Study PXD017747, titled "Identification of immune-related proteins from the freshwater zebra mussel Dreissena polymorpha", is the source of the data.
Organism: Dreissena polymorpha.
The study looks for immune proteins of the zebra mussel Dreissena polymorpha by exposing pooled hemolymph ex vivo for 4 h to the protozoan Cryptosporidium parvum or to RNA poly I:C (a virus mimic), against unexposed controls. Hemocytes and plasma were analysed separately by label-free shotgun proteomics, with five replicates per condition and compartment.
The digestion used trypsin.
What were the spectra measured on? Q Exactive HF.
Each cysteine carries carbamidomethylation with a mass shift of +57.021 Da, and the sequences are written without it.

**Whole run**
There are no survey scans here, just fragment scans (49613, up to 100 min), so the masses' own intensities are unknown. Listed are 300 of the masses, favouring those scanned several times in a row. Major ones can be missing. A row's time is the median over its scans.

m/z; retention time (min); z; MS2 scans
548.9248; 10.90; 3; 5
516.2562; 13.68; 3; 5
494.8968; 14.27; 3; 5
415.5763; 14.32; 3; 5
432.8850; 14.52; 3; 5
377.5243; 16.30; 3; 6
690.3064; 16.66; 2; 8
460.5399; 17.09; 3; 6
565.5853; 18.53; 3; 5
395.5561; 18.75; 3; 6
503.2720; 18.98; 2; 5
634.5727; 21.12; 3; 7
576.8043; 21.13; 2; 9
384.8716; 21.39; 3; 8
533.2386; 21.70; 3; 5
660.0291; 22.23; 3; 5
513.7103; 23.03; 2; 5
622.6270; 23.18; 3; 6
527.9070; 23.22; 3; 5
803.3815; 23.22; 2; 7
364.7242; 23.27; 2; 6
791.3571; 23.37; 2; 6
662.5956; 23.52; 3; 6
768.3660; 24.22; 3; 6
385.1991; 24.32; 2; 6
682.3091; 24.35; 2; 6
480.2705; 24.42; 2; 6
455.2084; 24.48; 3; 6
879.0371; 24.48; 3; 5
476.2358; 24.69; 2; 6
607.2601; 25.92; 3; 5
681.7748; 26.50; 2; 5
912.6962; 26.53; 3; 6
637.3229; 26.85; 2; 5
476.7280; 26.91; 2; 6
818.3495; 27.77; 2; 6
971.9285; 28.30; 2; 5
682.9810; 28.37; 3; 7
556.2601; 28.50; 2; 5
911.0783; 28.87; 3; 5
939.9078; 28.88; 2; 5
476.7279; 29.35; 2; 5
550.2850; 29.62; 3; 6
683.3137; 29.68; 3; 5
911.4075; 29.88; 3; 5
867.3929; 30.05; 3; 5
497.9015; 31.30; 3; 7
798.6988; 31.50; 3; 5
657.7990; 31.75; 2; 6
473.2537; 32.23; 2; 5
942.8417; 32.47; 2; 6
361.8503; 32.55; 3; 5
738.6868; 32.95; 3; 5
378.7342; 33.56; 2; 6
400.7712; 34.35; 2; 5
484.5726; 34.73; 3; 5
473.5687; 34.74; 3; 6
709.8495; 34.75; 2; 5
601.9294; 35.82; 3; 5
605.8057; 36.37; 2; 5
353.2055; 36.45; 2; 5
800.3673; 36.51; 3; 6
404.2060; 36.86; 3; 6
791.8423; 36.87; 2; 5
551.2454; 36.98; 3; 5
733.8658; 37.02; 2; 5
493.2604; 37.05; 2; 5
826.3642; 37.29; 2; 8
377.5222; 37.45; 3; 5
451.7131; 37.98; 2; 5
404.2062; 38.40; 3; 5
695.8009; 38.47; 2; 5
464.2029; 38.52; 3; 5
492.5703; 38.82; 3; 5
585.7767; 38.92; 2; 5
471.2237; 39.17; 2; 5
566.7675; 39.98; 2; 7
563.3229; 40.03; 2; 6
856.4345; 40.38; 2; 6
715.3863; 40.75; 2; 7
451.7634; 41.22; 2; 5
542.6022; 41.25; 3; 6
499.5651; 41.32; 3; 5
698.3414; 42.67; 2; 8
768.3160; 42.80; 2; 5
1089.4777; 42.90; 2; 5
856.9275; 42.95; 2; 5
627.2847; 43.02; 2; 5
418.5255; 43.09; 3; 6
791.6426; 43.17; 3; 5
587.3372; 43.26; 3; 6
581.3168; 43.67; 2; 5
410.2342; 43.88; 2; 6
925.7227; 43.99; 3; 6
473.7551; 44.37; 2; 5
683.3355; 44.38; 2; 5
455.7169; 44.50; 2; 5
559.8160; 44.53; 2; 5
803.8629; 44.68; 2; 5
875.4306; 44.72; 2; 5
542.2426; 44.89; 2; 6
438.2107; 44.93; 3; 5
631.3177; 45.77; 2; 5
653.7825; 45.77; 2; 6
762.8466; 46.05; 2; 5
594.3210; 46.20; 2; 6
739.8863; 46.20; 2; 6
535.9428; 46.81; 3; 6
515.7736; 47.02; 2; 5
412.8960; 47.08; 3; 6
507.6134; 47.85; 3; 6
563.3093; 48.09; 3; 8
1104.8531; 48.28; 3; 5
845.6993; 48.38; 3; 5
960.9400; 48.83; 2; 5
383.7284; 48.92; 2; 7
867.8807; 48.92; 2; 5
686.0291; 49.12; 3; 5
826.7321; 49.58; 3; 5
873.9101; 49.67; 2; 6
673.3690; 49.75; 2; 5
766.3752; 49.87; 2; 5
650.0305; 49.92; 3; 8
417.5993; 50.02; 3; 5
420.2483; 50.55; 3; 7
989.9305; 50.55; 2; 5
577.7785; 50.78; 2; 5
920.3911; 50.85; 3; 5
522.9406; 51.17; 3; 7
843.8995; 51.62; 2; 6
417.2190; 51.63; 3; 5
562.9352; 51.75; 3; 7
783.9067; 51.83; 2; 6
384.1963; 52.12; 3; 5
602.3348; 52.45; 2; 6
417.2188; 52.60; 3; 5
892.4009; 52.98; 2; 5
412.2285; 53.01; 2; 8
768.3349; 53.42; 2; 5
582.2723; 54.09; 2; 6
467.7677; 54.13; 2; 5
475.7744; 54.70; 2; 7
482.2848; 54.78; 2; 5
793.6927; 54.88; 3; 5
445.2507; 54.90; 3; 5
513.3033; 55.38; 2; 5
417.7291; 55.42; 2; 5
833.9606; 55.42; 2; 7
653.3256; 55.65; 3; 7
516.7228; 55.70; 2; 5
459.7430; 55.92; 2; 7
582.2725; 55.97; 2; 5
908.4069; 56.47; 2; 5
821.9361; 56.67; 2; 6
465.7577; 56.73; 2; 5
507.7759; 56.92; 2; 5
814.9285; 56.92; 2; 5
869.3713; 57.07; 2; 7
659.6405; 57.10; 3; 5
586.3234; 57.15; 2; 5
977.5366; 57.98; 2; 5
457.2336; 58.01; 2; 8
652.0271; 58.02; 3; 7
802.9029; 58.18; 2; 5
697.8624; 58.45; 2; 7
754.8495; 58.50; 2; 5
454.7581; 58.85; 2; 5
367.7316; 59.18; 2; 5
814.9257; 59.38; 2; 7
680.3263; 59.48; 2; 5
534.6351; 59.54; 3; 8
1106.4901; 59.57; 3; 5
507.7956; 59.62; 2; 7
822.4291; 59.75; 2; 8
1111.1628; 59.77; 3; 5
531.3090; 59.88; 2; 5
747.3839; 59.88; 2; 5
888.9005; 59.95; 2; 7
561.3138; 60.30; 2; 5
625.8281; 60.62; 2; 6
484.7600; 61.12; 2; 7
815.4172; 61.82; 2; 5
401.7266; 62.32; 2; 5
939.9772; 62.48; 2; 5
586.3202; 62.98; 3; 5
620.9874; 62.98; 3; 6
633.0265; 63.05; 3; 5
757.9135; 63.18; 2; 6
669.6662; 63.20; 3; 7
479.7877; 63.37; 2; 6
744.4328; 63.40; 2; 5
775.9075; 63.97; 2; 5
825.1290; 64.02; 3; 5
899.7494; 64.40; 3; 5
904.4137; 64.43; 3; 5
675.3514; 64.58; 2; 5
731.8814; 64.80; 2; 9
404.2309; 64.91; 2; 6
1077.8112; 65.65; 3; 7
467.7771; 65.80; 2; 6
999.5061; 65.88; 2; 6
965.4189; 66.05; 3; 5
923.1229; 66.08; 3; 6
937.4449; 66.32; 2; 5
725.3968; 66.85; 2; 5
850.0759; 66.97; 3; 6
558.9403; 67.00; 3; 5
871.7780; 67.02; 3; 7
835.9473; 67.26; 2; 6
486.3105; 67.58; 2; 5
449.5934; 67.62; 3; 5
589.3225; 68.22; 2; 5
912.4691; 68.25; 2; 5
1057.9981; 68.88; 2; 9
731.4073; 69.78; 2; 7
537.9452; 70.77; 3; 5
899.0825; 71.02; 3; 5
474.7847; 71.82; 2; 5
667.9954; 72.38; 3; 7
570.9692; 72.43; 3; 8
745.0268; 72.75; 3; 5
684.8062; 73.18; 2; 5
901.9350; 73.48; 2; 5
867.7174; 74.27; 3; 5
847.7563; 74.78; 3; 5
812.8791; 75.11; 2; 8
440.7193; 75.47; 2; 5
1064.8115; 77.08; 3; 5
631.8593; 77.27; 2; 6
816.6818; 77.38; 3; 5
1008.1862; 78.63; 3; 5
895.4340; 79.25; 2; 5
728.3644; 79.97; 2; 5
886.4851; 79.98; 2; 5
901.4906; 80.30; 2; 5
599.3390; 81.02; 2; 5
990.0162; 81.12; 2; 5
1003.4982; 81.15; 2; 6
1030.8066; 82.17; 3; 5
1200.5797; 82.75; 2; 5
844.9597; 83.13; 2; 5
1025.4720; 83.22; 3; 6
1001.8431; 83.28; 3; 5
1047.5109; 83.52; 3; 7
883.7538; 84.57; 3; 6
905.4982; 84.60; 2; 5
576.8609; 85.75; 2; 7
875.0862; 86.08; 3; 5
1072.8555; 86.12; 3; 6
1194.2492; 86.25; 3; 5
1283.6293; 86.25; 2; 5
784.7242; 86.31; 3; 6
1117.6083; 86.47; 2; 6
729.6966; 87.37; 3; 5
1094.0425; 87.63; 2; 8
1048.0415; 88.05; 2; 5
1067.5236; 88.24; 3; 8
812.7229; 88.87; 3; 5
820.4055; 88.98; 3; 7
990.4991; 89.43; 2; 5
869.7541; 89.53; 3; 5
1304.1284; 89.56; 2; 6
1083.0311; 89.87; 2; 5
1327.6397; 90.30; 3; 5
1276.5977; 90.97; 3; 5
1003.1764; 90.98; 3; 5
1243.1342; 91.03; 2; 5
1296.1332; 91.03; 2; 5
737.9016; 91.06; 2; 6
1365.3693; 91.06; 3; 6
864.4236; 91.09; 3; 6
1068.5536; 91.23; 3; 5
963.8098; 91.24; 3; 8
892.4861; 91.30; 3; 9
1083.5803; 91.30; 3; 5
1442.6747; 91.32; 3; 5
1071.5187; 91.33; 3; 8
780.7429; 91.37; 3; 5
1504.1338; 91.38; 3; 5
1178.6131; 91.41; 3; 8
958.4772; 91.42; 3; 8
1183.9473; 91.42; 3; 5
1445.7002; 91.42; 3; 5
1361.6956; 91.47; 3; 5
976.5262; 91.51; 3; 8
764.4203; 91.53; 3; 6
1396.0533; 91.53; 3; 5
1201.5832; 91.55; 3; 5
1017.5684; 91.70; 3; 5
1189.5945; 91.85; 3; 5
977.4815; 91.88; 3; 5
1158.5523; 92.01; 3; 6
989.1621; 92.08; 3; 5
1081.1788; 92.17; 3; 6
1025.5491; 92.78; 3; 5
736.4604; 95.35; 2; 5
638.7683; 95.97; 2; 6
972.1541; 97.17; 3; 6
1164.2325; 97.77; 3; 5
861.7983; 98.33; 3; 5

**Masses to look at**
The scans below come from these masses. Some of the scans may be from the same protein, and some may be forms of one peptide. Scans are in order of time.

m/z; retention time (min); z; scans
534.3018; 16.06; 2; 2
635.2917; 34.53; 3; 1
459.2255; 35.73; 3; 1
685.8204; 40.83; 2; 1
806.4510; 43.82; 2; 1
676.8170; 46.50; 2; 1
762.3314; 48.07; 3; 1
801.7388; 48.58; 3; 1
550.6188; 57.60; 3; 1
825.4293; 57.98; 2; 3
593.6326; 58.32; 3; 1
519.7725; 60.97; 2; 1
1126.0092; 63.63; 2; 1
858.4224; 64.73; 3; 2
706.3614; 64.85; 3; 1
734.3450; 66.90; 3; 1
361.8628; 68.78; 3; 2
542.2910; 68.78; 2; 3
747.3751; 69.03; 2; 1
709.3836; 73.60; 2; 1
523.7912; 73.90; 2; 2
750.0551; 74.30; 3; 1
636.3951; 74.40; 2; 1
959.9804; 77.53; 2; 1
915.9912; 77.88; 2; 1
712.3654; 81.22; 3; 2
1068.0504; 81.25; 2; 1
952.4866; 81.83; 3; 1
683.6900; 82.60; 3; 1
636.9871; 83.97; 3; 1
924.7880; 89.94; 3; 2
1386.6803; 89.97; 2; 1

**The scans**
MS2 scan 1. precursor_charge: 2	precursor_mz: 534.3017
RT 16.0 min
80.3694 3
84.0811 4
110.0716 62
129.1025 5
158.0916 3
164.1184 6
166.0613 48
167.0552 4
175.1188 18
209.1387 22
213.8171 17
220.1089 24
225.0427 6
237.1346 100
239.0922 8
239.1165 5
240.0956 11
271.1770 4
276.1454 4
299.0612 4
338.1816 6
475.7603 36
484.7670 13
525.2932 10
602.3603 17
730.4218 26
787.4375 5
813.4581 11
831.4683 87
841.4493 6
Likeliest peptide: VHTQGGTVIR
How sure: 0.99
Not ruled out: none found
From: Maltase (DPMN_083432, A0A9D3Y8W0)
Annotation: 110.0716 (Imm-H) | 158.0916 (y1-NH3) | 175.1188 (y1) | 209.1387 (a2) | 237.1346 (b2) | 271.1770 (y2-NH3) | 338.1816 (b3) | 475.7603 (y9-H2O(2+)) | 484.7670 (y9(2+)) | 525.2932 (parent-H2O(2+)) | 602.3603 (y6) | 730.4218 (y7) | 813.4581 (y8-H2O) | 831.4683 (y8)

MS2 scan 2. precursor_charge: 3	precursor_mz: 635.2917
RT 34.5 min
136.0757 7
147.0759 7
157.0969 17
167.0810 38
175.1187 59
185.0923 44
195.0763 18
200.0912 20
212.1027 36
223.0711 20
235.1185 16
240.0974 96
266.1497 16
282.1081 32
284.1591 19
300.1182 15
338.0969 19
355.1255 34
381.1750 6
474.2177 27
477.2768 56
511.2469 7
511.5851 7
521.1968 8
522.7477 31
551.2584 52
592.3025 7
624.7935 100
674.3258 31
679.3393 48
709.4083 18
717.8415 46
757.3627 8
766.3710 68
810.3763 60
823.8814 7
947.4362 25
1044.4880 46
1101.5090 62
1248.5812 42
Likeliest peptide: EQDPSVFGPHMSDSSKR
How sure: 0.99
Not ruled out: none found
From: Maltase (DPMN_083432, A0A9D3Y8W0)
Annotation: 157.0969 (int PS-CO) | 167.0810 (int PS-H2O) | 175.1187 (y1) | 185.0923 (int PS) | 235.1185 (int PH) | 240.0974 (b2-H2O) | 266.1497 (int PSV-H2O) | 282.1081 (int DPS-H2O) | 284.1591 (int PSV) | 300.1182 (int DPS) | 355.1255 (b3-H2O) | 474.2177 (y8(2+)) | 477.2768 (y4) | 511.2469 (y14(3+)) | 511.5851 (y14(3+) isotope) | 522.7477 (y9(2+)) | 551.2584 (y10(2+)) | 592.3025 (y5) | 624.7935 (y11(2+)) | 674.3258 (y12(2+)) | 679.3393 (y6) | 717.8415 (y13(2+)) | 757.3627 (y14-H2O(2+)) | 766.3710 (y14(2+)) | 810.3763 (y7) | 823.8814 (y15(2+)) | 947.4362 (y8) | 1044.4880 (y9) | 1101.5090 (y10) | 1248.5812 (y11)

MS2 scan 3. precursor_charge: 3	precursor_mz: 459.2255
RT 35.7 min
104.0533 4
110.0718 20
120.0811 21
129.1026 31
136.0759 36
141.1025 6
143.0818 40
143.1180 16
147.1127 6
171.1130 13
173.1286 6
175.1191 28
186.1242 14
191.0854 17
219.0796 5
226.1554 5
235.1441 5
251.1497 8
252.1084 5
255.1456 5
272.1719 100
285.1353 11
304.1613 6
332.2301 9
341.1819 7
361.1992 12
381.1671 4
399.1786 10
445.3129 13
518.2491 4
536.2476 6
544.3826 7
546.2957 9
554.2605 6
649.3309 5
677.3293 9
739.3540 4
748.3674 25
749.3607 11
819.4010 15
Likeliest peptide: SMFHNFPKDPR
How sure: 0.90
Not ruled out: none found
From: Maltase (DPMN_083432, A0A9D3Y8W0)
Annotation: 104.0533 (Imm-M) | 110.0718 (Imm-H) | 120.0811 (Imm-F) | 175.1191 (y1) | 191.0854 (a2) | 219.0796 (b2) | 252.1084 (b4(2+)) | 255.1456 (y2-NH3) | 272.1719 (y2) | 341.1819 (int PKD) | 399.1786 (int FHN)
Looks chimeric with: LHDTSIYVLGKK (3+, m/z 458.60): 147.1127 (y1) | 251.1497 (b2) | 332.2301 (y3) | 445.3129 (y4) | 544.3826 (y5) | 554.2605 (b5)

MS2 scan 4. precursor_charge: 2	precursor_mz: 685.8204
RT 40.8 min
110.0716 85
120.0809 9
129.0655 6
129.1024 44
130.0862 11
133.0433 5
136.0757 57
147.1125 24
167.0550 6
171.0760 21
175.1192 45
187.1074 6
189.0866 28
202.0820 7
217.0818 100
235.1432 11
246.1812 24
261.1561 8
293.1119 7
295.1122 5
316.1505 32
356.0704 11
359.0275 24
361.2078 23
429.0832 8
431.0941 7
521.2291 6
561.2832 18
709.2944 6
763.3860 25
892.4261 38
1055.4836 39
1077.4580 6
Likeliest peptide: TDVYETTAEDVK
How sure: 0.99
Not ruled out: none found
From: Transglutaminase-like domain-containing protein (DPMN_169876, A0A9D4DXB5)
Annotation: 129.1024 (y1-H2O) | 130.0862 (y1-NH3) | 136.0757 (Imm-Y) | 147.1125 (y1) | 189.0866 (a2) | 217.0818 (b2) | 246.1812 (y2) | 293.1119 (int YE) | 316.1505 (b3) | 361.2078 (y3) | 561.2832 (y5) | 763.3860 (y7) | 892.4261 (y8) | 1055.4836 (y9)

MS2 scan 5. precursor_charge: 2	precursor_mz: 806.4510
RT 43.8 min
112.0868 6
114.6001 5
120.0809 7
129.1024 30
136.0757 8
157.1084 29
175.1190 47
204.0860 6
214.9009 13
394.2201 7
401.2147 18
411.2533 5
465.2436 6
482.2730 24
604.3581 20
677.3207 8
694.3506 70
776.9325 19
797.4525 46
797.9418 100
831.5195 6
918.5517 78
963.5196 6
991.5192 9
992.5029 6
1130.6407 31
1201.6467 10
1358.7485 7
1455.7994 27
Likeliest peptide: RPVEPDSPIPLHVR
How sure: 0.99
Not ruled out: none found
From: Maltase (DPMN_083432, A0A9D3Y8W0)
Annotation: 112.0868 (Imm-R-NH3) | 157.1084 (y1-H2O) | 175.1190 (y1) | 394.2201 (y3-NH3) | 465.2436 (b4-NH3) | 482.2730 (b4) | 604.3581 (y5-NH3) | 677.3207 (b6-NH3) | 694.3506 (b6) | 797.4525 (parent-H2O(2+)) | 797.9418 (parent-NH3(2+)) | 831.5195 (y7) | 918.5517 (y8) | 963.5196 (a9) | 991.5192 (b9) | 1130.6407 (y10) | 1201.6467 (b11) | 1358.7485 (y12) | 1455.7994 (y13)

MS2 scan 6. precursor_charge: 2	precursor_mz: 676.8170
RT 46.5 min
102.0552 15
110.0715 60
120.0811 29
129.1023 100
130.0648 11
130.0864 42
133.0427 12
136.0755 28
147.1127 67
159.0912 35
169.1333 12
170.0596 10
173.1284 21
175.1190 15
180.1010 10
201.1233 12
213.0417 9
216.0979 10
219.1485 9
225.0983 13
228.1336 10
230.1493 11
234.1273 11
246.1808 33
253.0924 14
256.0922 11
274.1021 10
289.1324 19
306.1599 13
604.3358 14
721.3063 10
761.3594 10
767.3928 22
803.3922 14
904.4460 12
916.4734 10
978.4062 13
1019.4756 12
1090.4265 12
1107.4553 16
Likeliest peptide: WFDHYTGAEVK
How sure: 0.99
Not ruled out: none found
From: Maltase (DPMN_083432, A0A9D3Y8W0)
Annotation: 102.0552 (Imm-E) | 110.0715 (Imm-H) | 120.0811 (Imm-F) | 129.1023 (y1-H2O) | 130.0864 (y1-NH3) | 136.0755 (Imm-Y) | 147.1127 (y1) | 159.0912 (Imm-W) | 225.0983 (int DH-CO) | 246.1808 (y2) | 253.0924 (int DH) | 306.1599 (a2) | 604.3358 (y6) | 767.3928 (y7) | 904.4460 (y8) | 978.4062 (b8) | 1019.4756 (y9) | 1107.4553 (b9)

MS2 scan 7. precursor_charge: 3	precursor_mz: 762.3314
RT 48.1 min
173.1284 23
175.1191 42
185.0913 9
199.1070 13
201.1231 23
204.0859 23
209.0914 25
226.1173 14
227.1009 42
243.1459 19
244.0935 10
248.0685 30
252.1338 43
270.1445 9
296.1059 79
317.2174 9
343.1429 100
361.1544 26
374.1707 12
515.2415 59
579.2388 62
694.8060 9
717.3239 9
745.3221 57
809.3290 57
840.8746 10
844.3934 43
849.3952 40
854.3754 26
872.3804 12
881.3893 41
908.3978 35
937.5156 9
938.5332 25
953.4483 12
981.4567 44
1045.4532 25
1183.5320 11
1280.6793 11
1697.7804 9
Likeliest peptide: LSCYPEFTNQHVTEPM(ox)CR
How sure: 0.99
Not ruled out: none found
From: Maltase (DPMN_083432, A0A9D3Y8W0)
Annotation: 173.1284 (a2) | 175.1191 (y1) | 201.1231 (b2) | 343.1429 (b3-H2O) | 361.1544 (b3) | 374.1707 (int PEF) | 515.2415 (y4-CH4SO) | 579.2388 (y4) | 694.8060 (y11(2+)) | 717.3239 (int PEFTNQ) | 809.3290 (y6) | 844.3934 (y7-CH4SO) | 849.3952 (y14-CH4SO(2+)) | 872.3804 (y14-H2O(2+)) | 881.3893 (y14(2+)) | 908.3978 (y7) | 981.4567 (y8-CH4SO) | 1045.4532 (y8) | 1697.7804 (y14-CH4SO)

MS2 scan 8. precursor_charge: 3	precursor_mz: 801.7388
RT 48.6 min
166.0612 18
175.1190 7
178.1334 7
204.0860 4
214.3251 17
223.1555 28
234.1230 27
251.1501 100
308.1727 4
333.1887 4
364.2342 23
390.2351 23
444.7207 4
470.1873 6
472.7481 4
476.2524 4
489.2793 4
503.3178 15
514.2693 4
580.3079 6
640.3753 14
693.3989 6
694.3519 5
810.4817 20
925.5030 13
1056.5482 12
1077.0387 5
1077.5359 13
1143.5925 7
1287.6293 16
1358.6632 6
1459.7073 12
Likeliest peptide: LHLTVEHNTAGSSMDGLHIGSVK
How sure: 0.99
Not ruled out: none found
From: Maltase (DPMN_083432, A0A9D3Y8W0)
Annotation: 223.1555 (a2) | 251.1501 (b2) | 308.1727 (int GLH) | 364.2342 (b3) | 390.2351 (y4) | 472.7481 (b8(2+)) | 503.3178 (y5) | 514.2693 (b9-H2O(2+)) | 640.3753 (y6) | 693.3989 (b6) | 810.4817 (y8) | 925.5030 (y9) | 1056.5482 (y10) | 1077.0387 (y21(2+)) | 1143.5925 (y11) | 1287.6293 (y13) | 1358.6632 (y14) | 1459.7073 (y15)

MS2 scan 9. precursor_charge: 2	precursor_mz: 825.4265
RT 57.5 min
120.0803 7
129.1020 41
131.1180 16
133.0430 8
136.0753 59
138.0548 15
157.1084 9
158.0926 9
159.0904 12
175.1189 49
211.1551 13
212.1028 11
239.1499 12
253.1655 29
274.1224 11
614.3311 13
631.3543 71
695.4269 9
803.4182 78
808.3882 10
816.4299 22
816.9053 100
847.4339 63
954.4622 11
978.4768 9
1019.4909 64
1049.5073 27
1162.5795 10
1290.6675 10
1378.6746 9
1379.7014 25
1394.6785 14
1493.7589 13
Likeliest peptide: RVIFDTDMALQANR
How sure: 0.99
Not ruled out: none found
From: Uncharacterized protein (DPMN_001002, A0A9D4MJ36)
Annotation: 120.0803 (Imm-F) | 157.1084 (y1-H2O) | 158.0926 (y1-NH3) | 175.1189 (y1) | 239.1499 (b2-NH3) | 614.3311 (b5-NH3) | 631.3543 (b5) | 803.4182 (y7) | 816.4299 (parent-H2O(2+)) | 816.9053 (parent-NH3(2+)) | 847.4339 (b7) | 978.4768 (b8) | 1019.4909 (y9) | 1049.5073 (b9) | 1162.5795 (b10) | 1290.6675 (b11) | 1394.6785 (y12) | 1493.7589 (y13)

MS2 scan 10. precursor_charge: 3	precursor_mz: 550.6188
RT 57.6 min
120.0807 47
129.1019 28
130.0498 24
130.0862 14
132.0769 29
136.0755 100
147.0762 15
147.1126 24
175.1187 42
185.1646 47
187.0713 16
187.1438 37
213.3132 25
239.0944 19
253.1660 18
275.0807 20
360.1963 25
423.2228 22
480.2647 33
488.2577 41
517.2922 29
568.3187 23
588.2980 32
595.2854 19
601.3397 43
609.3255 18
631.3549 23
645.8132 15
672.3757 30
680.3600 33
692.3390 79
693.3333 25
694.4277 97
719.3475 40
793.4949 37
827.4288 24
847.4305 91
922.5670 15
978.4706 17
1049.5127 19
Same neutral mass as scan 9, in a different charge state and at about the same time. The peaks in common include that scan's b5, b7, b8, b9 and y1.
Likeliest peptide: RVIFDTDMALQANR
How sure: 0.99
Not ruled out: none found
From: Uncharacterized protein (DPMN_001002, A0A9D4MJ36)
Annotation: 120.0807 (b2-NH3(2+)) | 175.1187 (y1) | 360.1963 (y3) | 488.2577 (y4) | 601.3397 (y5) | 631.3549 (b5) | 672.3757 (y6) | 847.4305 (b7) | 978.4706 (b8) | 1049.5127 (b9)
Looks chimeric with: NCFASVFEK (2+, m/z 551.26): 147.1126 (y1) | 275.0807 (b2) | 423.2228 (y3) | 609.3255 (y5) | 680.3600 (y6) | 827.4288 (y7)

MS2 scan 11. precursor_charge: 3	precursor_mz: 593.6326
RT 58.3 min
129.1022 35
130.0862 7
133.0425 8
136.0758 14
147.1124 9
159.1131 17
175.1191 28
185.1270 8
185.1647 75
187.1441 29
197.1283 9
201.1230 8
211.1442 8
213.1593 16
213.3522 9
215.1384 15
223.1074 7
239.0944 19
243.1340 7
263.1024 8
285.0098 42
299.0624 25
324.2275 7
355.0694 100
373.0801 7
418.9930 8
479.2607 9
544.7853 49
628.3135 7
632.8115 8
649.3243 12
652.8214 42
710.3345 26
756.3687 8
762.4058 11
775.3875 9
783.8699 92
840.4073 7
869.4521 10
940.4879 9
Likeliest peptide: VIFDTDMALQANRER
How sure: 0.99
Not ruled out: none found
From: Uncharacterized protein (DPMN_001002, A0A9D4MJ36)
Annotation: 175.1191 (y1) | 185.1270 (int AL) | 185.1647 (a2) | 213.1593 (b2) | 263.1024 (int FD) | 479.2607 (y8(2+)) | 544.7853 (y9(2+)) | 628.3135 (y5-NH3) | 652.8214 (y11(2+)) | 710.3345 (y12(2+)) | 756.3687 (y6-NH3) | 783.8699 (y13(2+)) | 840.4073 (y14(2+)) | 869.4521 (y7-NH3) | 940.4879 (y8-NH3)

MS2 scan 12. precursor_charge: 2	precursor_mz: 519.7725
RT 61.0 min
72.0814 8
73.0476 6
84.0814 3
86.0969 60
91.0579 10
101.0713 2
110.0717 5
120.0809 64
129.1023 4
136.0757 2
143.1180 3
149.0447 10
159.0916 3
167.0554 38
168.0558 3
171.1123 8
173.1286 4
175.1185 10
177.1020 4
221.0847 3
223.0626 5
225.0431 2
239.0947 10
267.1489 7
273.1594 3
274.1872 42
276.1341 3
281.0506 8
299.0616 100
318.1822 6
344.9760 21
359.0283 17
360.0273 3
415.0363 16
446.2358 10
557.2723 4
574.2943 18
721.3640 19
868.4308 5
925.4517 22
Likeliest peptide: IGFFQGDVR
How sure: 0.99
Not ruled out: none found
From: long-chain-fatty-acid--CoA ligase (DPMN_041282, A0A9D4CYI0)
Annotation: 72.0814 (Imm-V) | 86.0969 (Imm-L/I) | 101.0713 (Imm-Q) | 120.0809 (Imm-F) | 143.1180 (a2) | 171.1123 (b2) | 175.1185 (y1) | 274.1872 (y2) | 276.1341 (int FQ) | 318.1822 (b3) | 446.2358 (y4) | 557.2723 (y5-NH3) | 574.2943 (y5) | 721.3640 (y6) | 868.4308 (y7) | 925.4517 (y8)

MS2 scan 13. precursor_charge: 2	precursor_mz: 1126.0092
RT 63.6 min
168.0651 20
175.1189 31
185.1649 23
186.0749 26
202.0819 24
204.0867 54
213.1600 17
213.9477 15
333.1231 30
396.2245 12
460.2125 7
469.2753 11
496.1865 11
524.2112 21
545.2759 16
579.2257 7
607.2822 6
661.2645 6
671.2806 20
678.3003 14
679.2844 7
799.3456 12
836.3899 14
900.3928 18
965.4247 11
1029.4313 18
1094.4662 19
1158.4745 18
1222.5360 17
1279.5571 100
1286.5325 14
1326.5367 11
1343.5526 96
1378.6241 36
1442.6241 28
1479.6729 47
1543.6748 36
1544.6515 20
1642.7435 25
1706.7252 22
Likeliest peptide: VISNMYTVGQEETQFSM(ox)DR
How sure: 0.99
Not ruled out: none found
From: Uncharacterized protein (DPMN_001002, A0A9D4MJ36)
Annotation: 175.1189 (y1) | 185.1649 (a2) | 202.0819 (int SN) | 213.1600 (b2) | 333.1231 (int SNM) | 396.2245 (b4-H2O) | 460.2125 (y4-CH4SO) | 496.1865 (int SNMY) | 524.2112 (y4) | 545.2759 (b5) | 607.2822 (y5-CH4SO) | 671.2806 (y5) | 799.3456 (y6) | 836.3899 (y7-CH4SO) | 900.3928 (y7) | 1029.4313 (y8) | 1158.4745 (y9) | 1222.5360 (y10-CH4SO) | 1279.5571 (y11-CH4SO) | 1286.5325 (y10) | 1326.5367 (y11-NH3) | 1343.5526 (y11) | 1378.6241 (y12-CH4SO) | 1442.6241 (y12) | 1479.6729 (y13-CH4SO) | 1543.6748 (y13) | 1642.7435 (y14-CH4SO) | 1706.7252 (y14)

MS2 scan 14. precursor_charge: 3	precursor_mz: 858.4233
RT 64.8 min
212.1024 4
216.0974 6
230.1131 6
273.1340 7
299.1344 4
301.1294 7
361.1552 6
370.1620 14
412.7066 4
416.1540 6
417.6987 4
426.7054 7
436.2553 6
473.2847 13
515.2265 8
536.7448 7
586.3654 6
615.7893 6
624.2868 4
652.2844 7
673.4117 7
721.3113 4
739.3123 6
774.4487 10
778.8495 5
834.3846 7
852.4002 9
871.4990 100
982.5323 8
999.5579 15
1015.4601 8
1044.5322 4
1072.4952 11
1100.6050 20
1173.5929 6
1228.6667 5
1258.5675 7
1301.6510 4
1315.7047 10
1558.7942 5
Likeliest peptide: HYDVHSLYGWSQTQPTSIGLQR
How sure: 0.99
Not ruled out: none found
From: Maltase (DPMN_083432, A0A9D3Y8W0)
Annotation: 212.1024 (int QT-H2O) | 216.0974 (int SQ) | 230.1131 (int QT) | 273.1340 (a2) | 301.1294 (b2) | 361.1552 (b6-H2O(2+)) | 370.1620 (b6(2+)) | 416.1540 (b3) | 417.6987 (b7-H2O(2+)) | 426.7054 (b7(2+)) | 436.2553 (y8(2+)) | 473.2847 (y4) | 515.2265 (b4) | 536.7448 (b9(2+)) | 586.3654 (y5) | 624.2868 (a5) | 652.2844 (b5) | 721.3113 (b6-H2O) | 739.3123 (b6) | 774.4487 (y7) | 778.8495 (b13-H2O(2+)) | 834.3846 (b7-H2O) | 852.4002 (b7) | 871.4990 (y8) | 982.5323 (y9-NH3) | 999.5579 (y9) | 1015.4601 (b8) | 1072.4952 (b9) | 1100.6050 (y10) | 1228.6667 (y11) | 1258.5675 (b10) | 1315.7047 (y12) | 1558.7942 (y14)

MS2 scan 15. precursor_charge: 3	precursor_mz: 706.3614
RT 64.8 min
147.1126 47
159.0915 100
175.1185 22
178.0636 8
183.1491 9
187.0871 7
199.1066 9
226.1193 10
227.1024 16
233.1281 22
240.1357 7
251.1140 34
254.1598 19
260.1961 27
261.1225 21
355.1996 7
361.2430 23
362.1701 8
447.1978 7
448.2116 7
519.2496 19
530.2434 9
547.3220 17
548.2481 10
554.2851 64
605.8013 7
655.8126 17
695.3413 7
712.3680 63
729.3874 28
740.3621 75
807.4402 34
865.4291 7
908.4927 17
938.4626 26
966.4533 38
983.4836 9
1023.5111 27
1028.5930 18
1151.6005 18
Likeliest peptide: RPWNWPEKDTPYWTLK
How sure: 0.99
Not ruled out: none found
From: Maltase (DPMN_083432, A0A9D3Y8W0)
Annotation: 147.1126 (y1) | 159.0915 (Imm-W) | 199.1066 (int TP) | 227.1024 (int PE) | 233.1281 (int PY-CO) | 254.1598 (b2) | 260.1961 (y2) | 261.1225 (int PY) | 361.2430 (y3) | 362.1701 (b5-NH3(2+)) | 447.1978 (int PYW) | 547.3220 (y4) | 548.2481 (int TPYW) | 554.2851 (b4) | 655.8126 (b10(2+)) | 695.3413 (b11-H2O(2+)) | 712.3680 (a5) | 740.3621 (b5) | 807.4402 (y6) | 908.4927 (y7) | 938.4626 (a7) | 966.4533 (b7) | 1023.5111 (y8) | 1151.6005 (y9)

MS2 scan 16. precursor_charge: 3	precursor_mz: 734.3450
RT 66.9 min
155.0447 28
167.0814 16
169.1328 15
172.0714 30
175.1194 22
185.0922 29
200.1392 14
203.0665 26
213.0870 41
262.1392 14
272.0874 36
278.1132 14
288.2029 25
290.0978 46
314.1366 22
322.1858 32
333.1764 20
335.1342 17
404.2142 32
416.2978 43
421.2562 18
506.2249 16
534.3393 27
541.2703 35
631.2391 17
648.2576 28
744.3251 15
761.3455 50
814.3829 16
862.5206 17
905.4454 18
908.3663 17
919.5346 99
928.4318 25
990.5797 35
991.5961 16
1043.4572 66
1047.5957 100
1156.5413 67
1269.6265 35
Likeliest peptide: GNPDTGYNLLIDNCLHAADK
How sure: 0.99
Not ruled out: none found
From: Uncharacterized protein (DPMN_083212, A0A9D4BI75)
Annotation: 155.0447 (b2-NH3) | 172.0714 (b2) | 262.1392 (y2) | 314.1366 (int PDT) | 322.1858 (int LHA) | 333.1764 (y3) | 335.1342 (int GYN) | 404.2142 (y4) | 541.2703 (y5) | 648.2576 (int PDTGYN) | 814.3829 (y7) | 928.4318 (y8) | 1043.4572 (y9) | 1156.5413 (y10) | 1269.6265 (y11)

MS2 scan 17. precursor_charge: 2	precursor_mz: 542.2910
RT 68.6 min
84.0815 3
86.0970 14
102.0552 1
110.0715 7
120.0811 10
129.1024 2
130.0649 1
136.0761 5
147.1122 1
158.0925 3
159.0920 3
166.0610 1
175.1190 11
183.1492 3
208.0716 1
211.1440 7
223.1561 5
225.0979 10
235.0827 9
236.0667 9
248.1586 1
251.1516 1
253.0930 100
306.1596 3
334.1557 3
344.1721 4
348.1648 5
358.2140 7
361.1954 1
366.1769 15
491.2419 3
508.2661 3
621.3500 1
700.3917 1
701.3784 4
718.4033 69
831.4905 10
Likeliest peptide: DHIPLFWR
How sure: 0.99
Not ruled out: none found
From: Maltase (DPMN_083432, A0A9D3Y8W0)
Annotation: 86.0970 (Imm-L/I) | 110.0715 (Imm-H) | 120.0811 (Imm-F) | 158.0925 (y1-NH3) | 159.0920 (Imm-W) | 175.1190 (y1) | 183.1492 (int IP-CO) | 211.1440 (int IP) | 223.1561 (int HI-CO) | 225.0979 (a2) | 235.0827 (b2-H2O) | 251.1516 (int HI) | 253.0930 (b2) | 306.1596 (int FW-CO) | 334.1557 (int FW) | 344.1721 (y2-NH3) | 348.1648 (b3-H2O) | 358.2140 (int PLF) | 361.1954 (y2) | 366.1769 (b3) | 491.2419 (y3-NH3) | 508.2661 (y3) | 621.3500 (y4) | 701.3784 (y5-NH3) | 718.4033 (y5) | 831.4905 (y6)

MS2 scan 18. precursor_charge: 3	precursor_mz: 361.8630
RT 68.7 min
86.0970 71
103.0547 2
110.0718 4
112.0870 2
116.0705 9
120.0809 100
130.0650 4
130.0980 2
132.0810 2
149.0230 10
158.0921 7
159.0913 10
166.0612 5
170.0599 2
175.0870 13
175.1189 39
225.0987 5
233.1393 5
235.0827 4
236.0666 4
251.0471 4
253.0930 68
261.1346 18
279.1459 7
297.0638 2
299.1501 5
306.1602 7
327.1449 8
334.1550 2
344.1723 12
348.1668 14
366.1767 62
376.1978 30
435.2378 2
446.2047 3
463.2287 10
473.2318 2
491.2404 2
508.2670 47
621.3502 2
Same neutral mass as scan 17, in a different charge state and at about the same time. Recurring here: that scan's b2, b3, y1, y3 and y4.
Likeliest peptide: DHIPLFWR
How sure: 0.99
Not ruled out: none found
From: Maltase (DPMN_083432, A0A9D3Y8W0)
Annotation: 86.0970 (Imm-L/I) | 110.0718 (Imm-H) | 112.0870 (Imm-R-NH3) | 120.0809 (Imm-F) | 158.0921 (y1-NH3) | 159.0913 (Imm-W) | 175.1189 (y1) | 225.0987 (a2) | 235.0827 (b2-H2O) | 253.0930 (b2) | 306.1602 (int FW-CO) | 334.1550 (int FW) | 344.1723 (y2-NH3) | 348.1668 (b3-H2O) | 366.1767 (b3) | 435.2378 (a4) | 463.2287 (b4) | 491.2404 (y3-NH3) | 508.2670 (y3) | 621.3502 (y4)

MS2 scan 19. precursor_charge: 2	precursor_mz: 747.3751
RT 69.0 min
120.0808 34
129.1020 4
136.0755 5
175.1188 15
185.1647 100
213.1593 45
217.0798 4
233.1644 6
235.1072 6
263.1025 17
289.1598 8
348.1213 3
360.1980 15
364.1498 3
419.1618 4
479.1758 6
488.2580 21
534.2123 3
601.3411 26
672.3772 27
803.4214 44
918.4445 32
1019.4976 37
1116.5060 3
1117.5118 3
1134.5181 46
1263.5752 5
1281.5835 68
Against scan 10, this peptide measures about 156.10 Da lighter. Recurring here: scan 10's y1, y3, y4, y5 and y6.
Likeliest peptide: VIFDTDMALQANR
How sure: 0.99
Not ruled out: none found
From: Uncharacterized protein (DPMN_001002, A0A9D4MJ36)
Annotation: 120.0808 (Imm-F) | 175.1188 (y1) | 185.1647 (a2) | 213.1593 (b2) | 217.0798 (int DT) | 235.1072 (int FD-CO) | 263.1025 (int FD) | 289.1598 (y2) | 348.1213 (int TDM) | 360.1980 (y3) | 364.1498 (int FDT) | 419.1618 (int TDMA) | 479.1758 (int FDTD) | 488.2580 (y4) | 601.3411 (y5) | 672.3772 (y6) | 803.4214 (y7) | 918.4445 (y8) | 1019.4976 (y9) | 1116.5060 (y10-H2O) | 1117.5118 (b10-NH3) | 1134.5181 (y10) | 1263.5752 (y11-H2O) | 1281.5835 (y11)

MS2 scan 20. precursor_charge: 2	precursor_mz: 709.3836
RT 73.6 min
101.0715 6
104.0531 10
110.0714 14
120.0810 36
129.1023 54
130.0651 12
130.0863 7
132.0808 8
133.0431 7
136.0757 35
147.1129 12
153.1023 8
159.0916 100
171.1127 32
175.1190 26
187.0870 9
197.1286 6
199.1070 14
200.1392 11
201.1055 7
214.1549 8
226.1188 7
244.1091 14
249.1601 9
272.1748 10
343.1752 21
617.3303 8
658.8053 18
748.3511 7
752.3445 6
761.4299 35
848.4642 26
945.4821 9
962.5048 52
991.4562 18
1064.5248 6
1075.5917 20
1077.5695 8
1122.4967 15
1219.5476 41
Likeliest peptide: VGWLNSPNVYIR
How sure: 0.90
Not ruled out: none found
From: Class II aldolase/adducin N-terminal domain-containing protein (DPMN_165753, A0A9D4ITJ5)
Annotation: 129.1023 (a2) | 136.0757 (Imm-Y) | 159.0916 (Imm-W) | 175.1190 (y1) | 244.1091 (int GW) | 343.1752 (b3) | 761.4299 (y6) | 848.4642 (y7) | 945.4821 (y8-NH3) | 962.5048 (y8) | 1075.5917 (y9)

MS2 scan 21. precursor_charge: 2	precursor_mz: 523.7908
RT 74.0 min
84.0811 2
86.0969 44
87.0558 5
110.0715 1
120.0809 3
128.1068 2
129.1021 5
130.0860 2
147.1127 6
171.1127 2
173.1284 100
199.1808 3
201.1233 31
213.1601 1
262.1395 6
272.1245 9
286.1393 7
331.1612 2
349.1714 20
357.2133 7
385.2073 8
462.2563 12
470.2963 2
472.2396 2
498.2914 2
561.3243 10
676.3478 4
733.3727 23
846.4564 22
Likeliest peptide: SLLGDVLSDK
How sure: 0.99
Not ruled out: none found
From: Maltase (DPMN_083432, A0A9D3Y8W0)
Annotation: 84.0811 (Imm-K-NH3) | 86.0969 (Imm-L/I) | 129.1021 (y1-H2O) | 130.0860 (y1-NH3) | 147.1127 (y1) | 171.1127 (int LG) | 173.1284 (a2) | 201.1233 (b2) | 213.1601 (int VL) | 262.1395 (y2) | 272.1245 (int GDV) | 286.1393 (int LGD) | 331.1612 (y3-H2O) | 349.1714 (y3) | 385.2073 (int LGDV) | 462.2563 (y4) | 561.3243 (y5) | 676.3478 (y6) | 733.3727 (y7) | 846.4564 (y8)

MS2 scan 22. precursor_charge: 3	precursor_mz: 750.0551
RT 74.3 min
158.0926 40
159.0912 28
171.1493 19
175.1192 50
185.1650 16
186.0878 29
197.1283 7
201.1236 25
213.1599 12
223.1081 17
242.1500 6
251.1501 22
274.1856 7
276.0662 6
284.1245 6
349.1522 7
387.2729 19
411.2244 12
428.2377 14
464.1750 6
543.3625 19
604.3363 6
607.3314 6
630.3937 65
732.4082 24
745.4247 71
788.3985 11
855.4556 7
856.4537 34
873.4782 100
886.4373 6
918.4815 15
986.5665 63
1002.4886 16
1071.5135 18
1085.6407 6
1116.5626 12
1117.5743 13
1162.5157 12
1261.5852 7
Likeliest peptide: NAYDKPVVDCVIQDSGVLVR as its M+1 isotope
How sure: 0.99
Not ruled out: none found
From: Peptidyl-prolyl cis-trans isomerase (DPMN_174278, A0A9D4E601)
Annotation: 158.0926 (a2) | 175.1192 (y1) | 185.1650 (int VI-CO) | 186.0878 (b2) | 197.1283 (int PV) | 213.1599 (int VI) | 242.1500 (int IQ) | 274.1856 (y2) | 276.0662 (int DC) | 349.1522 (b3) | 387.2729 (y3) | 411.2244 (int PVVD) | 428.2377 (y8-H2O(2+)) | 464.1750 (b4) | 543.3625 (y5) | 630.3937 (y6) | 745.4247 (y7) | 788.3985 (b7) | 855.4556 (y8-H2O) | 856.4537 (y8-NH3) | 873.4782 (y8) | 986.5665 (y9) | 1002.4886 (b9) | 1085.6407 (y10) | 1162.5157 (b10) | 1261.5852 (b11)

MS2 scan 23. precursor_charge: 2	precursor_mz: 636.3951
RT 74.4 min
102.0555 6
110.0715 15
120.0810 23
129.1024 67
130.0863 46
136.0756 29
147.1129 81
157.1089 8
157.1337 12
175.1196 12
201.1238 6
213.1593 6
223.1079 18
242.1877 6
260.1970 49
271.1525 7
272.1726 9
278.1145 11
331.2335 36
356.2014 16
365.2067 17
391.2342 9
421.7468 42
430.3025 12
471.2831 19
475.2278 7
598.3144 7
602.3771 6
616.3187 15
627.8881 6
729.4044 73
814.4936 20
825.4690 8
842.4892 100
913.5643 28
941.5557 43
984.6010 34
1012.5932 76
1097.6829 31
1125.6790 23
Likeliest peptide: RNPFTLLVALK
How sure: 0.99
Not ruled out: none found
From: Maltase (DPMN_083432, A0A9D3Y8W0)
Annotation: 120.0810 (Imm-F) | 129.1024 (y1-H2O) | 130.0863 (y1-NH3) | 147.1129 (y1) | 213.1593 (int LV) | 242.1877 (y2-H2O) | 260.1970 (y2) | 271.1525 (b2) | 331.2335 (y3) | 356.2014 (b6-H2O(2+)) | 365.2067 (b6(2+)) | 421.7468 (b7(2+)) | 430.3025 (y4) | 471.2831 (b8(2+)) | 598.3144 (b5-H2O) | 616.3187 (b5) | 627.8881 (parent-NH3(2+)) | 729.4044 (b6) | 814.4936 (a7) | 825.4690 (b7-NH3) | 842.4892 (b7) | 913.5643 (a8) | 941.5557 (b8) | 984.6010 (a9) | 1012.5932 (b9) | 1097.6829 (a10) | 1125.6790 (b10)

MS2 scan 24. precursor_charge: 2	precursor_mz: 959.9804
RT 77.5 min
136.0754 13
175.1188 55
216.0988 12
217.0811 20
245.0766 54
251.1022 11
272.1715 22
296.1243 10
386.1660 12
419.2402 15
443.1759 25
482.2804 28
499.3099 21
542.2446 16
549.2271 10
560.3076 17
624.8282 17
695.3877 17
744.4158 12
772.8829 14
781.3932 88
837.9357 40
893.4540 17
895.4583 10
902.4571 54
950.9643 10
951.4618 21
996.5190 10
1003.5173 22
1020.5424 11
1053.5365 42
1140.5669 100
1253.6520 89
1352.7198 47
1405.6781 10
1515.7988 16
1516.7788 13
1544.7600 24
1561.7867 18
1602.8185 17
Likeliest peptide: TSQSYVISGTAEYLFPR
How sure: 0.99
Not ruled out: none found
From: Uncharacterized protein (DPMN_001002, A0A9D4MJ36)
Annotation: 136.0754 (Imm-Y) | 175.1188 (y1) | 216.0988 (int SQ) | 251.1022 (int SY) | 272.1715 (y2) | 386.1660 (b4-H2O) | 419.2402 (y3) | 549.2271 (b5-H2O) | 695.3877 (y5) | 951.4618 (parent-NH3(2+)) | 996.5190 (y8) | 1053.5365 (y9) | 1140.5669 (y10) | 1253.6520 (y11) | 1352.7198 (y12) | 1602.8185 (y14)

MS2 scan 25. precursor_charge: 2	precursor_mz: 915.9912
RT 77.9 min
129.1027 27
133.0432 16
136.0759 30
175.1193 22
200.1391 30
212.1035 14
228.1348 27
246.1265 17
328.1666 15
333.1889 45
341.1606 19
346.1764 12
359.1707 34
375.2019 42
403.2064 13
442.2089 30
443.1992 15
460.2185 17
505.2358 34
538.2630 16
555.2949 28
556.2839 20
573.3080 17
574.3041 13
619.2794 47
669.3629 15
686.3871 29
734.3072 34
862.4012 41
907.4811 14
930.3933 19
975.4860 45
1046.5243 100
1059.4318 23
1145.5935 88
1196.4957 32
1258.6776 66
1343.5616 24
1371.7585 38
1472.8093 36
Likeliest peptide: NPFTLLVALKDSENGGR
How sure: 0.99
Not ruled out: none found
From: Maltase (DPMN_083432, A0A9D3Y8W0)
Annotation: 175.1193 (y1) | 212.1035 (b2) | 328.1666 (int PFT-H2O) | 341.1606 (b3-H2O) | 346.1764 (int PFT) | 359.1707 (b3) | 403.2064 (y4) | 442.2089 (b4-H2O) | 460.2185 (b4) | 555.2949 (b5-H2O) | 573.3080 (b5) | 619.2794 (y6) | 669.3629 (b6-NH3) | 686.3871 (b6) | 734.3072 (y7) | 862.4012 (y8) | 907.4811 (parent-NH3(2+)) | 975.4860 (y9) | 1046.5243 (y10) | 1145.5935 (y11) | 1258.6776 (y12) | 1371.7585 (y13) | 1472.8093 (y14)

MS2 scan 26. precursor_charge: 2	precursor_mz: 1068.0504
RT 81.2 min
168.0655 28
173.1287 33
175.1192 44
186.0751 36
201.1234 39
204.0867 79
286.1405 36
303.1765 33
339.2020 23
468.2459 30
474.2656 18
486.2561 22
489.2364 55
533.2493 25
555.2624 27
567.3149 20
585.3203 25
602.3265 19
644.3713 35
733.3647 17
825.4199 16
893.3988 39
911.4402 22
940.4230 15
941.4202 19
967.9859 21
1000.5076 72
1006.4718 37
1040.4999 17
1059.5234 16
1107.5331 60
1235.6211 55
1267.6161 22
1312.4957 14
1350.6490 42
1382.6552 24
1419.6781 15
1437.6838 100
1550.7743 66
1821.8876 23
Against scan 21, the neutral mass is about 1088.52 Da heavier. The peaks in common include scan 21's b2. Shifted by that mass: that scan's y1 to 1235.6211 (y10 here), y2 to 1350.6490 (y11 here), y3 to 1437.6838 (y12 here), y4 to 1550.7743 (y13 here), y7 to 1821.8876 (y16 here).
Likeliest peptide: SLLGDVLSDKTLCMIGEQR
How sure: 0.99
Not ruled out: none found
From: Maltase (DPMN_083432, A0A9D3Y8W0)
Annotation: 173.1287 (a2) | 175.1192 (y1) | 201.1234 (b2) | 286.1405 (int LGD) | 303.1765 (y2) | 468.2459 (b5-H2O) | 486.2561 (b5) | 489.2364 (y4) | 567.3149 (b6-H2O) | 585.3203 (b6) | 602.3265 (y5) | 733.3647 (y6) | 825.4199 (y14(2+)) | 893.3988 (y7) | 911.4402 (y16(2+)) | 967.9859 (y17(2+)) | 1006.4718 (y8) | 1059.5234 (parent-NH3(2+)) | 1107.5331 (y9) | 1235.6211 (y10) | 1350.6490 (y11) | 1419.6781 (y12-H2O) | 1437.6838 (y12) | 1550.7743 (y13) | 1821.8876 (y16)

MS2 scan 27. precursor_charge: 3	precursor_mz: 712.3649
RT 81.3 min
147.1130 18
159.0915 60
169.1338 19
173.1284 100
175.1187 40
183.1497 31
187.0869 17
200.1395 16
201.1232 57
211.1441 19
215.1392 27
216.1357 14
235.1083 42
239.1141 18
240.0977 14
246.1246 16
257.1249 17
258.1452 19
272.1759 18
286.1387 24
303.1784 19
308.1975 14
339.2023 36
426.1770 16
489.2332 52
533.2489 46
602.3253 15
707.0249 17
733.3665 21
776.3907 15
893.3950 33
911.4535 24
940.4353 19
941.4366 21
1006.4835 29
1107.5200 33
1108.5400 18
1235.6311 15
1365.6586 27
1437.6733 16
The same neutral mass as scan 26, in a different charge state and at about the same time. Shared peaks include that scan's y5, y6, y7, y8, y9, y10, y12 and y16(2+).
Likeliest peptide: SLLGDVLSDKTLCMIGEQR
How sure: 0.99
Not ruled out: none found
From: Maltase (DPMN_083432, A0A9D3Y8W0)
Annotation: 173.1284 (a2) | 175.1187 (y1) | 201.1232 (b2) | 215.1392 (int TL) | 286.1387 (int LGD) | 303.1784 (y2) | 489.2332 (y4) | 602.3253 (y5) | 733.3665 (y6) | 893.3950 (y7) | 911.4535 (y16(2+)) | 1006.4835 (y8) | 1107.5200 (y9) | 1235.6311 (y10) | 1437.6733 (y12)

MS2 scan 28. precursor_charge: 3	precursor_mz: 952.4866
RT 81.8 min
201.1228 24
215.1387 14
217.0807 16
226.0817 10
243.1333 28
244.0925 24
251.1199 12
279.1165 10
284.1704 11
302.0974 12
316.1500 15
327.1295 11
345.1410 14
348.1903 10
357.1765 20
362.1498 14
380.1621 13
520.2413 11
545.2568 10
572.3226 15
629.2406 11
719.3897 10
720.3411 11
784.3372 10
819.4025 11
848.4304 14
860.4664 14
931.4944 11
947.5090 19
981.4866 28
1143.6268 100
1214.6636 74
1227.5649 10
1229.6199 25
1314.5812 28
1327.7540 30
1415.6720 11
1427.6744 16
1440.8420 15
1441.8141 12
Likeliest peptide: SIDTQFMWGDSFLIAPVVEQGHLHK
How sure: 0.90
Not ruled out: none found
From: Maltase (DPMN_083432, A0A9D3Y8W0)
Annotation: 201.1228 (b2) | 217.0807 (int DT) | 251.1199 (int FM-CO) | 279.1165 (int FM) | 284.1704 (y2) | 316.1500 (b3) | 327.1295 (int DTQ-H2O) | 345.1410 (int DTQ) | 348.1903 (int SFL) | 357.1765 (int VEQ) | 545.2568 (b5) | 572.3226 (y10(2+)) | 719.3897 (y6) | 848.4304 (y7) | 947.5090 (y8) | 1143.6268 (y10) | 1214.6636 (y11) | 1327.7540 (y12) | 1440.8420 (y13)

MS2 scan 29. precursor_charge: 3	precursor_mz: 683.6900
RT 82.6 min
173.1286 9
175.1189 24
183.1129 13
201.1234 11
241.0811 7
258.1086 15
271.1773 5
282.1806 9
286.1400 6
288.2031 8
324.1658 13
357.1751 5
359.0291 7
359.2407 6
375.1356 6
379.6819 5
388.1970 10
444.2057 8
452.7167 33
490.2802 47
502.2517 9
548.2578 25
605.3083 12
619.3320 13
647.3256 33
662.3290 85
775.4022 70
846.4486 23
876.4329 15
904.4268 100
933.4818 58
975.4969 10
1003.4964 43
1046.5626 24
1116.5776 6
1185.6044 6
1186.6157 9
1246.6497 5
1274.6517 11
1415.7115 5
Likeliest peptide: RNYNVQEVLSALGDMAIR
How sure: 0.99
Not ruled out: none found
From: Uncharacterized protein (DPMN_001002, A0A9D4MJ36)
Annotation: 173.1286 (int LS-CO) | 175.1189 (y1) | 183.1129 (int LS-H2O) | 201.1234 (int LS) | 258.1086 (int QE) | 271.1773 (y2-NH3) | 286.1400 (int LGD) | 288.2031 (y2) | 324.1658 (b5(2+)) | 357.1751 (int VQE) | 359.2407 (y3) | 375.1356 (int GDMA) | 379.6819 (b6-NH3(2+)) | 388.1970 (b6(2+)) | 444.2057 (b7-NH3(2+)) | 452.7167 (b7(2+)) | 490.2802 (y4) | 502.2517 (b8(2+)) | 548.2578 (b4) | 605.3083 (y5) | 619.3320 (a5) | 647.3256 (b5) | 662.3290 (y6) | 846.4486 (y8) | 876.4329 (a7) | 904.4268 (b7) | 933.4818 (y9) | 975.4969 (a8) | 1003.4964 (b8) | 1046.5626 (y10) | 1116.5776 (b9) | 1185.6044 (b10-H2O) | 1246.6497 (a11) | 1274.6517 (b11)

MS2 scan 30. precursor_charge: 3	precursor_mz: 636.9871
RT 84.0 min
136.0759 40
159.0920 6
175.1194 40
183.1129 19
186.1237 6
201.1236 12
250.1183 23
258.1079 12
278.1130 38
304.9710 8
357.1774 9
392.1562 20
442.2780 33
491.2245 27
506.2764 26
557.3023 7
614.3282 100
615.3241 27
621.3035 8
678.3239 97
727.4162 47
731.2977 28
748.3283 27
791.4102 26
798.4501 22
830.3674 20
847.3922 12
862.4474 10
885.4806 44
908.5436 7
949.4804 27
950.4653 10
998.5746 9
Likeliest peptide: NYNVQEVLSALGDM(ox)AIR
How sure: 0.99
Not ruled out: none found
From: Uncharacterized protein (DPMN_001002, A0A9D4MJ36)
Annotation: 136.0759 (Imm-Y) | 175.1194 (y1) | 183.1129 (int LS-H2O) | 201.1236 (int LS) | 250.1183 (a2) | 258.1079 (int QE) | 278.1130 (b2) | 357.1774 (int VQE) | 392.1562 (b3) | 442.2780 (y4-CH4SO) | 491.2245 (b4) | 506.2764 (y4) | 557.3023 (y5-CH4SO) | 614.3282 (y6-CH4SO) | 621.3035 (y5) | 678.3239 (y6) | 727.4162 (y7-CH4SO) | 731.2977 (b6-NH3) | 748.3283 (b6) | 791.4102 (y7) | 798.4501 (y8-CH4SO) | 830.3674 (b7-NH3) | 847.3922 (b7) | 862.4474 (y8) | 885.4806 (y9-CH4SO) | 949.4804 (y9)

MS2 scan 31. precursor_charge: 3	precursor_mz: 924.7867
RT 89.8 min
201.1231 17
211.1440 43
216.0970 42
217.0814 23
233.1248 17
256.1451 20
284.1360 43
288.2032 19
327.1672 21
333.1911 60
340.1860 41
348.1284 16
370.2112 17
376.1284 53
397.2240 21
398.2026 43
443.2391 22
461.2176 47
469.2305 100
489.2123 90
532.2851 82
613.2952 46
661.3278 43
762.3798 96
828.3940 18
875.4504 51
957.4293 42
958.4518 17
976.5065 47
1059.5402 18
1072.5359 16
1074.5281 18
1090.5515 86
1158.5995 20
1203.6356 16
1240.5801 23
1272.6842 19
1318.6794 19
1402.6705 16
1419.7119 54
Likeliest peptide: SGACLPIEEPWLTDINTLTEAQWK
How sure: 0.99
Not ruled out: none found
From: Uncharacterized protein (DPMN_001002, A0A9D4MJ36)
Annotation: 211.1440 (int LP) | 216.0970 (b3) | 217.0814 (int TD) | 333.1911 (y2) | 340.1860 (int PIE) | 376.1284 (b4) | 397.2240 (int PWL) | 443.2391 (y3-H2O) | 461.2176 (a5) | 469.2305 (int PIEE) | 489.2123 (b5) | 532.2851 (y4) | 613.2952 (int PWLTD) | 661.3278 (y5) | 762.3798 (y6) | 828.3940 (b8) | 875.4504 (y7) | 957.4293 (b9) | 976.5065 (y8) | 1072.5359 (y9-H2O) | 1090.5515 (y9) | 1203.6356 (y10) | 1240.5801 (b11) | 1318.6794 (y11) | 1402.6705 (y12-NH3) | 1419.7119 (y12)

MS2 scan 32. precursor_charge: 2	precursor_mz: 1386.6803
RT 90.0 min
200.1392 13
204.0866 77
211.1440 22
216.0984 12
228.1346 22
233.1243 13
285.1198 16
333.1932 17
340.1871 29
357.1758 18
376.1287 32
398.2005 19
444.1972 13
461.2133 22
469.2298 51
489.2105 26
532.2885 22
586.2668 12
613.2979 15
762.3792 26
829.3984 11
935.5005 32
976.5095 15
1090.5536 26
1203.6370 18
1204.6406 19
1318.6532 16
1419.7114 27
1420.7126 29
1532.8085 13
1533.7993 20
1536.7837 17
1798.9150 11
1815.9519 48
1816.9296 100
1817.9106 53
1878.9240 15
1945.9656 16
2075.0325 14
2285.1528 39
The same neutral mass as scan 31, at another charge and at about the same time. The peaks in common include scan 31's y2, y4, y6, y8, y9, y10, y11 and y12.
Likeliest peptide: SGACLPIEEPWLTDINTLTEAQWK
How sure: 0.99
Not ruled out: none found
From: Uncharacterized protein (DPMN_001002, A0A9D4MJ36)
Annotation: 216.0984 (b3) | 333.1932 (y2) | 340.1871 (int PIE) | 376.1287 (b4) | 469.2298 (int PIEE) | 489.2105 (b5) | 532.2885 (y4) | 586.2668 (b6) | 613.2979 (int PWLTD) | 762.3792 (y6) | 976.5095 (y8) | 1090.5536 (y9) | 1203.6370 (y10) | 1204.6406 (y10 isotope) | 1318.6532 (y11) | 1419.7114 (y12) | 1420.7126 (y12 isotope) | 1532.8085 (y13) | 1533.7993 (y13 isotope) | 1798.9150 (y15-NH3)

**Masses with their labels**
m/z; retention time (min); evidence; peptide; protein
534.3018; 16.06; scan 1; VHTQGGTVIR; Maltase (A0A9D3Y8W0)
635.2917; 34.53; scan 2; EQDPSVFGPHMSDSSKR; Maltase (A0A9D3Y8W0)
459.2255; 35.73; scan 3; SMFHNFPKDPR; Maltase (A0A9D3Y8W0)
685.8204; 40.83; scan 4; TDVYETTAEDVK; Transglutaminase-like domain-containing protein (A0A9D4DXB5)
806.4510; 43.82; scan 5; RPVEPDSPIPLHVR; Maltase (A0A9D3Y8W0)
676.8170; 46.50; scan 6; WFDHYTGAEVK; Maltase (A0A9D3Y8W0)
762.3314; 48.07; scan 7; LSCYPEFTNQHVTEPM(ox)CR; Maltase (A0A9D3Y8W0)
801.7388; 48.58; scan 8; LHLTVEHNTAGSSMDGLHIGSVK; Maltase (A0A9D3Y8W0)
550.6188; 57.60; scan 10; RVIFDTDMALQANR; Uncharacterized protein (A0A9D4MJ36)
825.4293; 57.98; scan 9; RVIFDTDMALQANR; Uncharacterized protein (A0A9D4MJ36)
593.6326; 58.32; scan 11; VIFDTDMALQANRER; Uncharacterized protein (A0A9D4MJ36)
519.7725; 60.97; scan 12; IGFFQGDVR; long-chain-fatty-acid--CoA ligase (A0A9D4CYI0)
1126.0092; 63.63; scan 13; VISNMYTVGQEETQFSM(ox)DR; Uncharacterized protein (A0A9D4MJ36)
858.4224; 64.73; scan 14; HYDVHSLYGWSQTQPTSIGLQR; Maltase (A0A9D3Y8W0)
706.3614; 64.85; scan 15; RPWNWPEKDTPYWTLK; Maltase (A0A9D3Y8W0)
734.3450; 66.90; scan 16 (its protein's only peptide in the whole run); GNPDTGYNLLIDNCLHAADK; Uncharacterized protein (A0A9D4BI75) (rests on one peptide)
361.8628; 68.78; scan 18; DHIPLFWR; Maltase (A0A9D3Y8W0)
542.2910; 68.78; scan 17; DHIPLFWR; Maltase (A0A9D3Y8W0)
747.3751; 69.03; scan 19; VIFDTDMALQANR; Uncharacterized protein (A0A9D4MJ36)
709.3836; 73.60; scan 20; VGWLNSPNVYIR; Class II aldolase/adducin N-terminal domain-containing protein (A0A9D4ITJ5)
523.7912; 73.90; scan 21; SLLGDVLSDK; Maltase (A0A9D3Y8W0)
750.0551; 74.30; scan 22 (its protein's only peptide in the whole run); NAYDKPVVDCVIQDSGVLVR as its M+1 isotope; Peptidyl-prolyl cis-trans isomerase (A0A9D4E601) (rests on one peptide)
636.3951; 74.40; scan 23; RNPFTLLVALK; Maltase (A0A9D3Y8W0)
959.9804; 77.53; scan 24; TSQSYVISGTAEYLFPR; Uncharacterized protein (A0A9D4MJ36)
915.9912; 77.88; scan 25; NPFTLLVALKDSENGGR; Maltase (A0A9D3Y8W0)
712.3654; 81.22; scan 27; SLLGDVLSDKTLCMIGEQR; Maltase (A0A9D3Y8W0)
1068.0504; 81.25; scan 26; SLLGDVLSDKTLCMIGEQR; Maltase (A0A9D3Y8W0)
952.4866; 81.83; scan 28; SIDTQFMWGDSFLIAPVVEQGHLHK; Maltase (A0A9D3Y8W0)
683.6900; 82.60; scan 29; RNYNVQEVLSALGDMAIR; Uncharacterized protein (A0A9D4MJ36)
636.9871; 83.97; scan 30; NYNVQEVLSALGDM(ox)AIR; Uncharacterized protein (A0A9D4MJ36)
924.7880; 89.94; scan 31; SGACLPIEEPWLTDINTLTEAQWK; Uncharacterized protein (A0A9D4MJ36)
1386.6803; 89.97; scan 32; SGACLPIEEPWLTDINTLTEAQWK; Uncharacterized protein (A0A9D4MJ36)

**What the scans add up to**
- Scans 1, 2, 3, 5, 6, 7, 8, 14, 15, 17, 18, 21, 23, 25, 26, 27 and 28: 15 peptides of Maltase (DPMN_083432, A0A9D3Y8W0). These scans cover residues 1769-1782, 1801-1818, 1854-1876, 1937-1954, 2399-2414, 2431-2449, 2455-2476, 2568-2584, 2603-2623, 2626-2650, 2659-2669 and 2682-2689 of its 2752 residues.
- Scans 9, 10, 11, 13, 19, 24, 29, 30, 31 and 32: 8 peptides of Uncharacterized protein (DPMN_001002, A0A9D4MJ36). These scans cover residues 117-133, 141-164, 166-184, 201-218 and 232-247 of its 319 residues.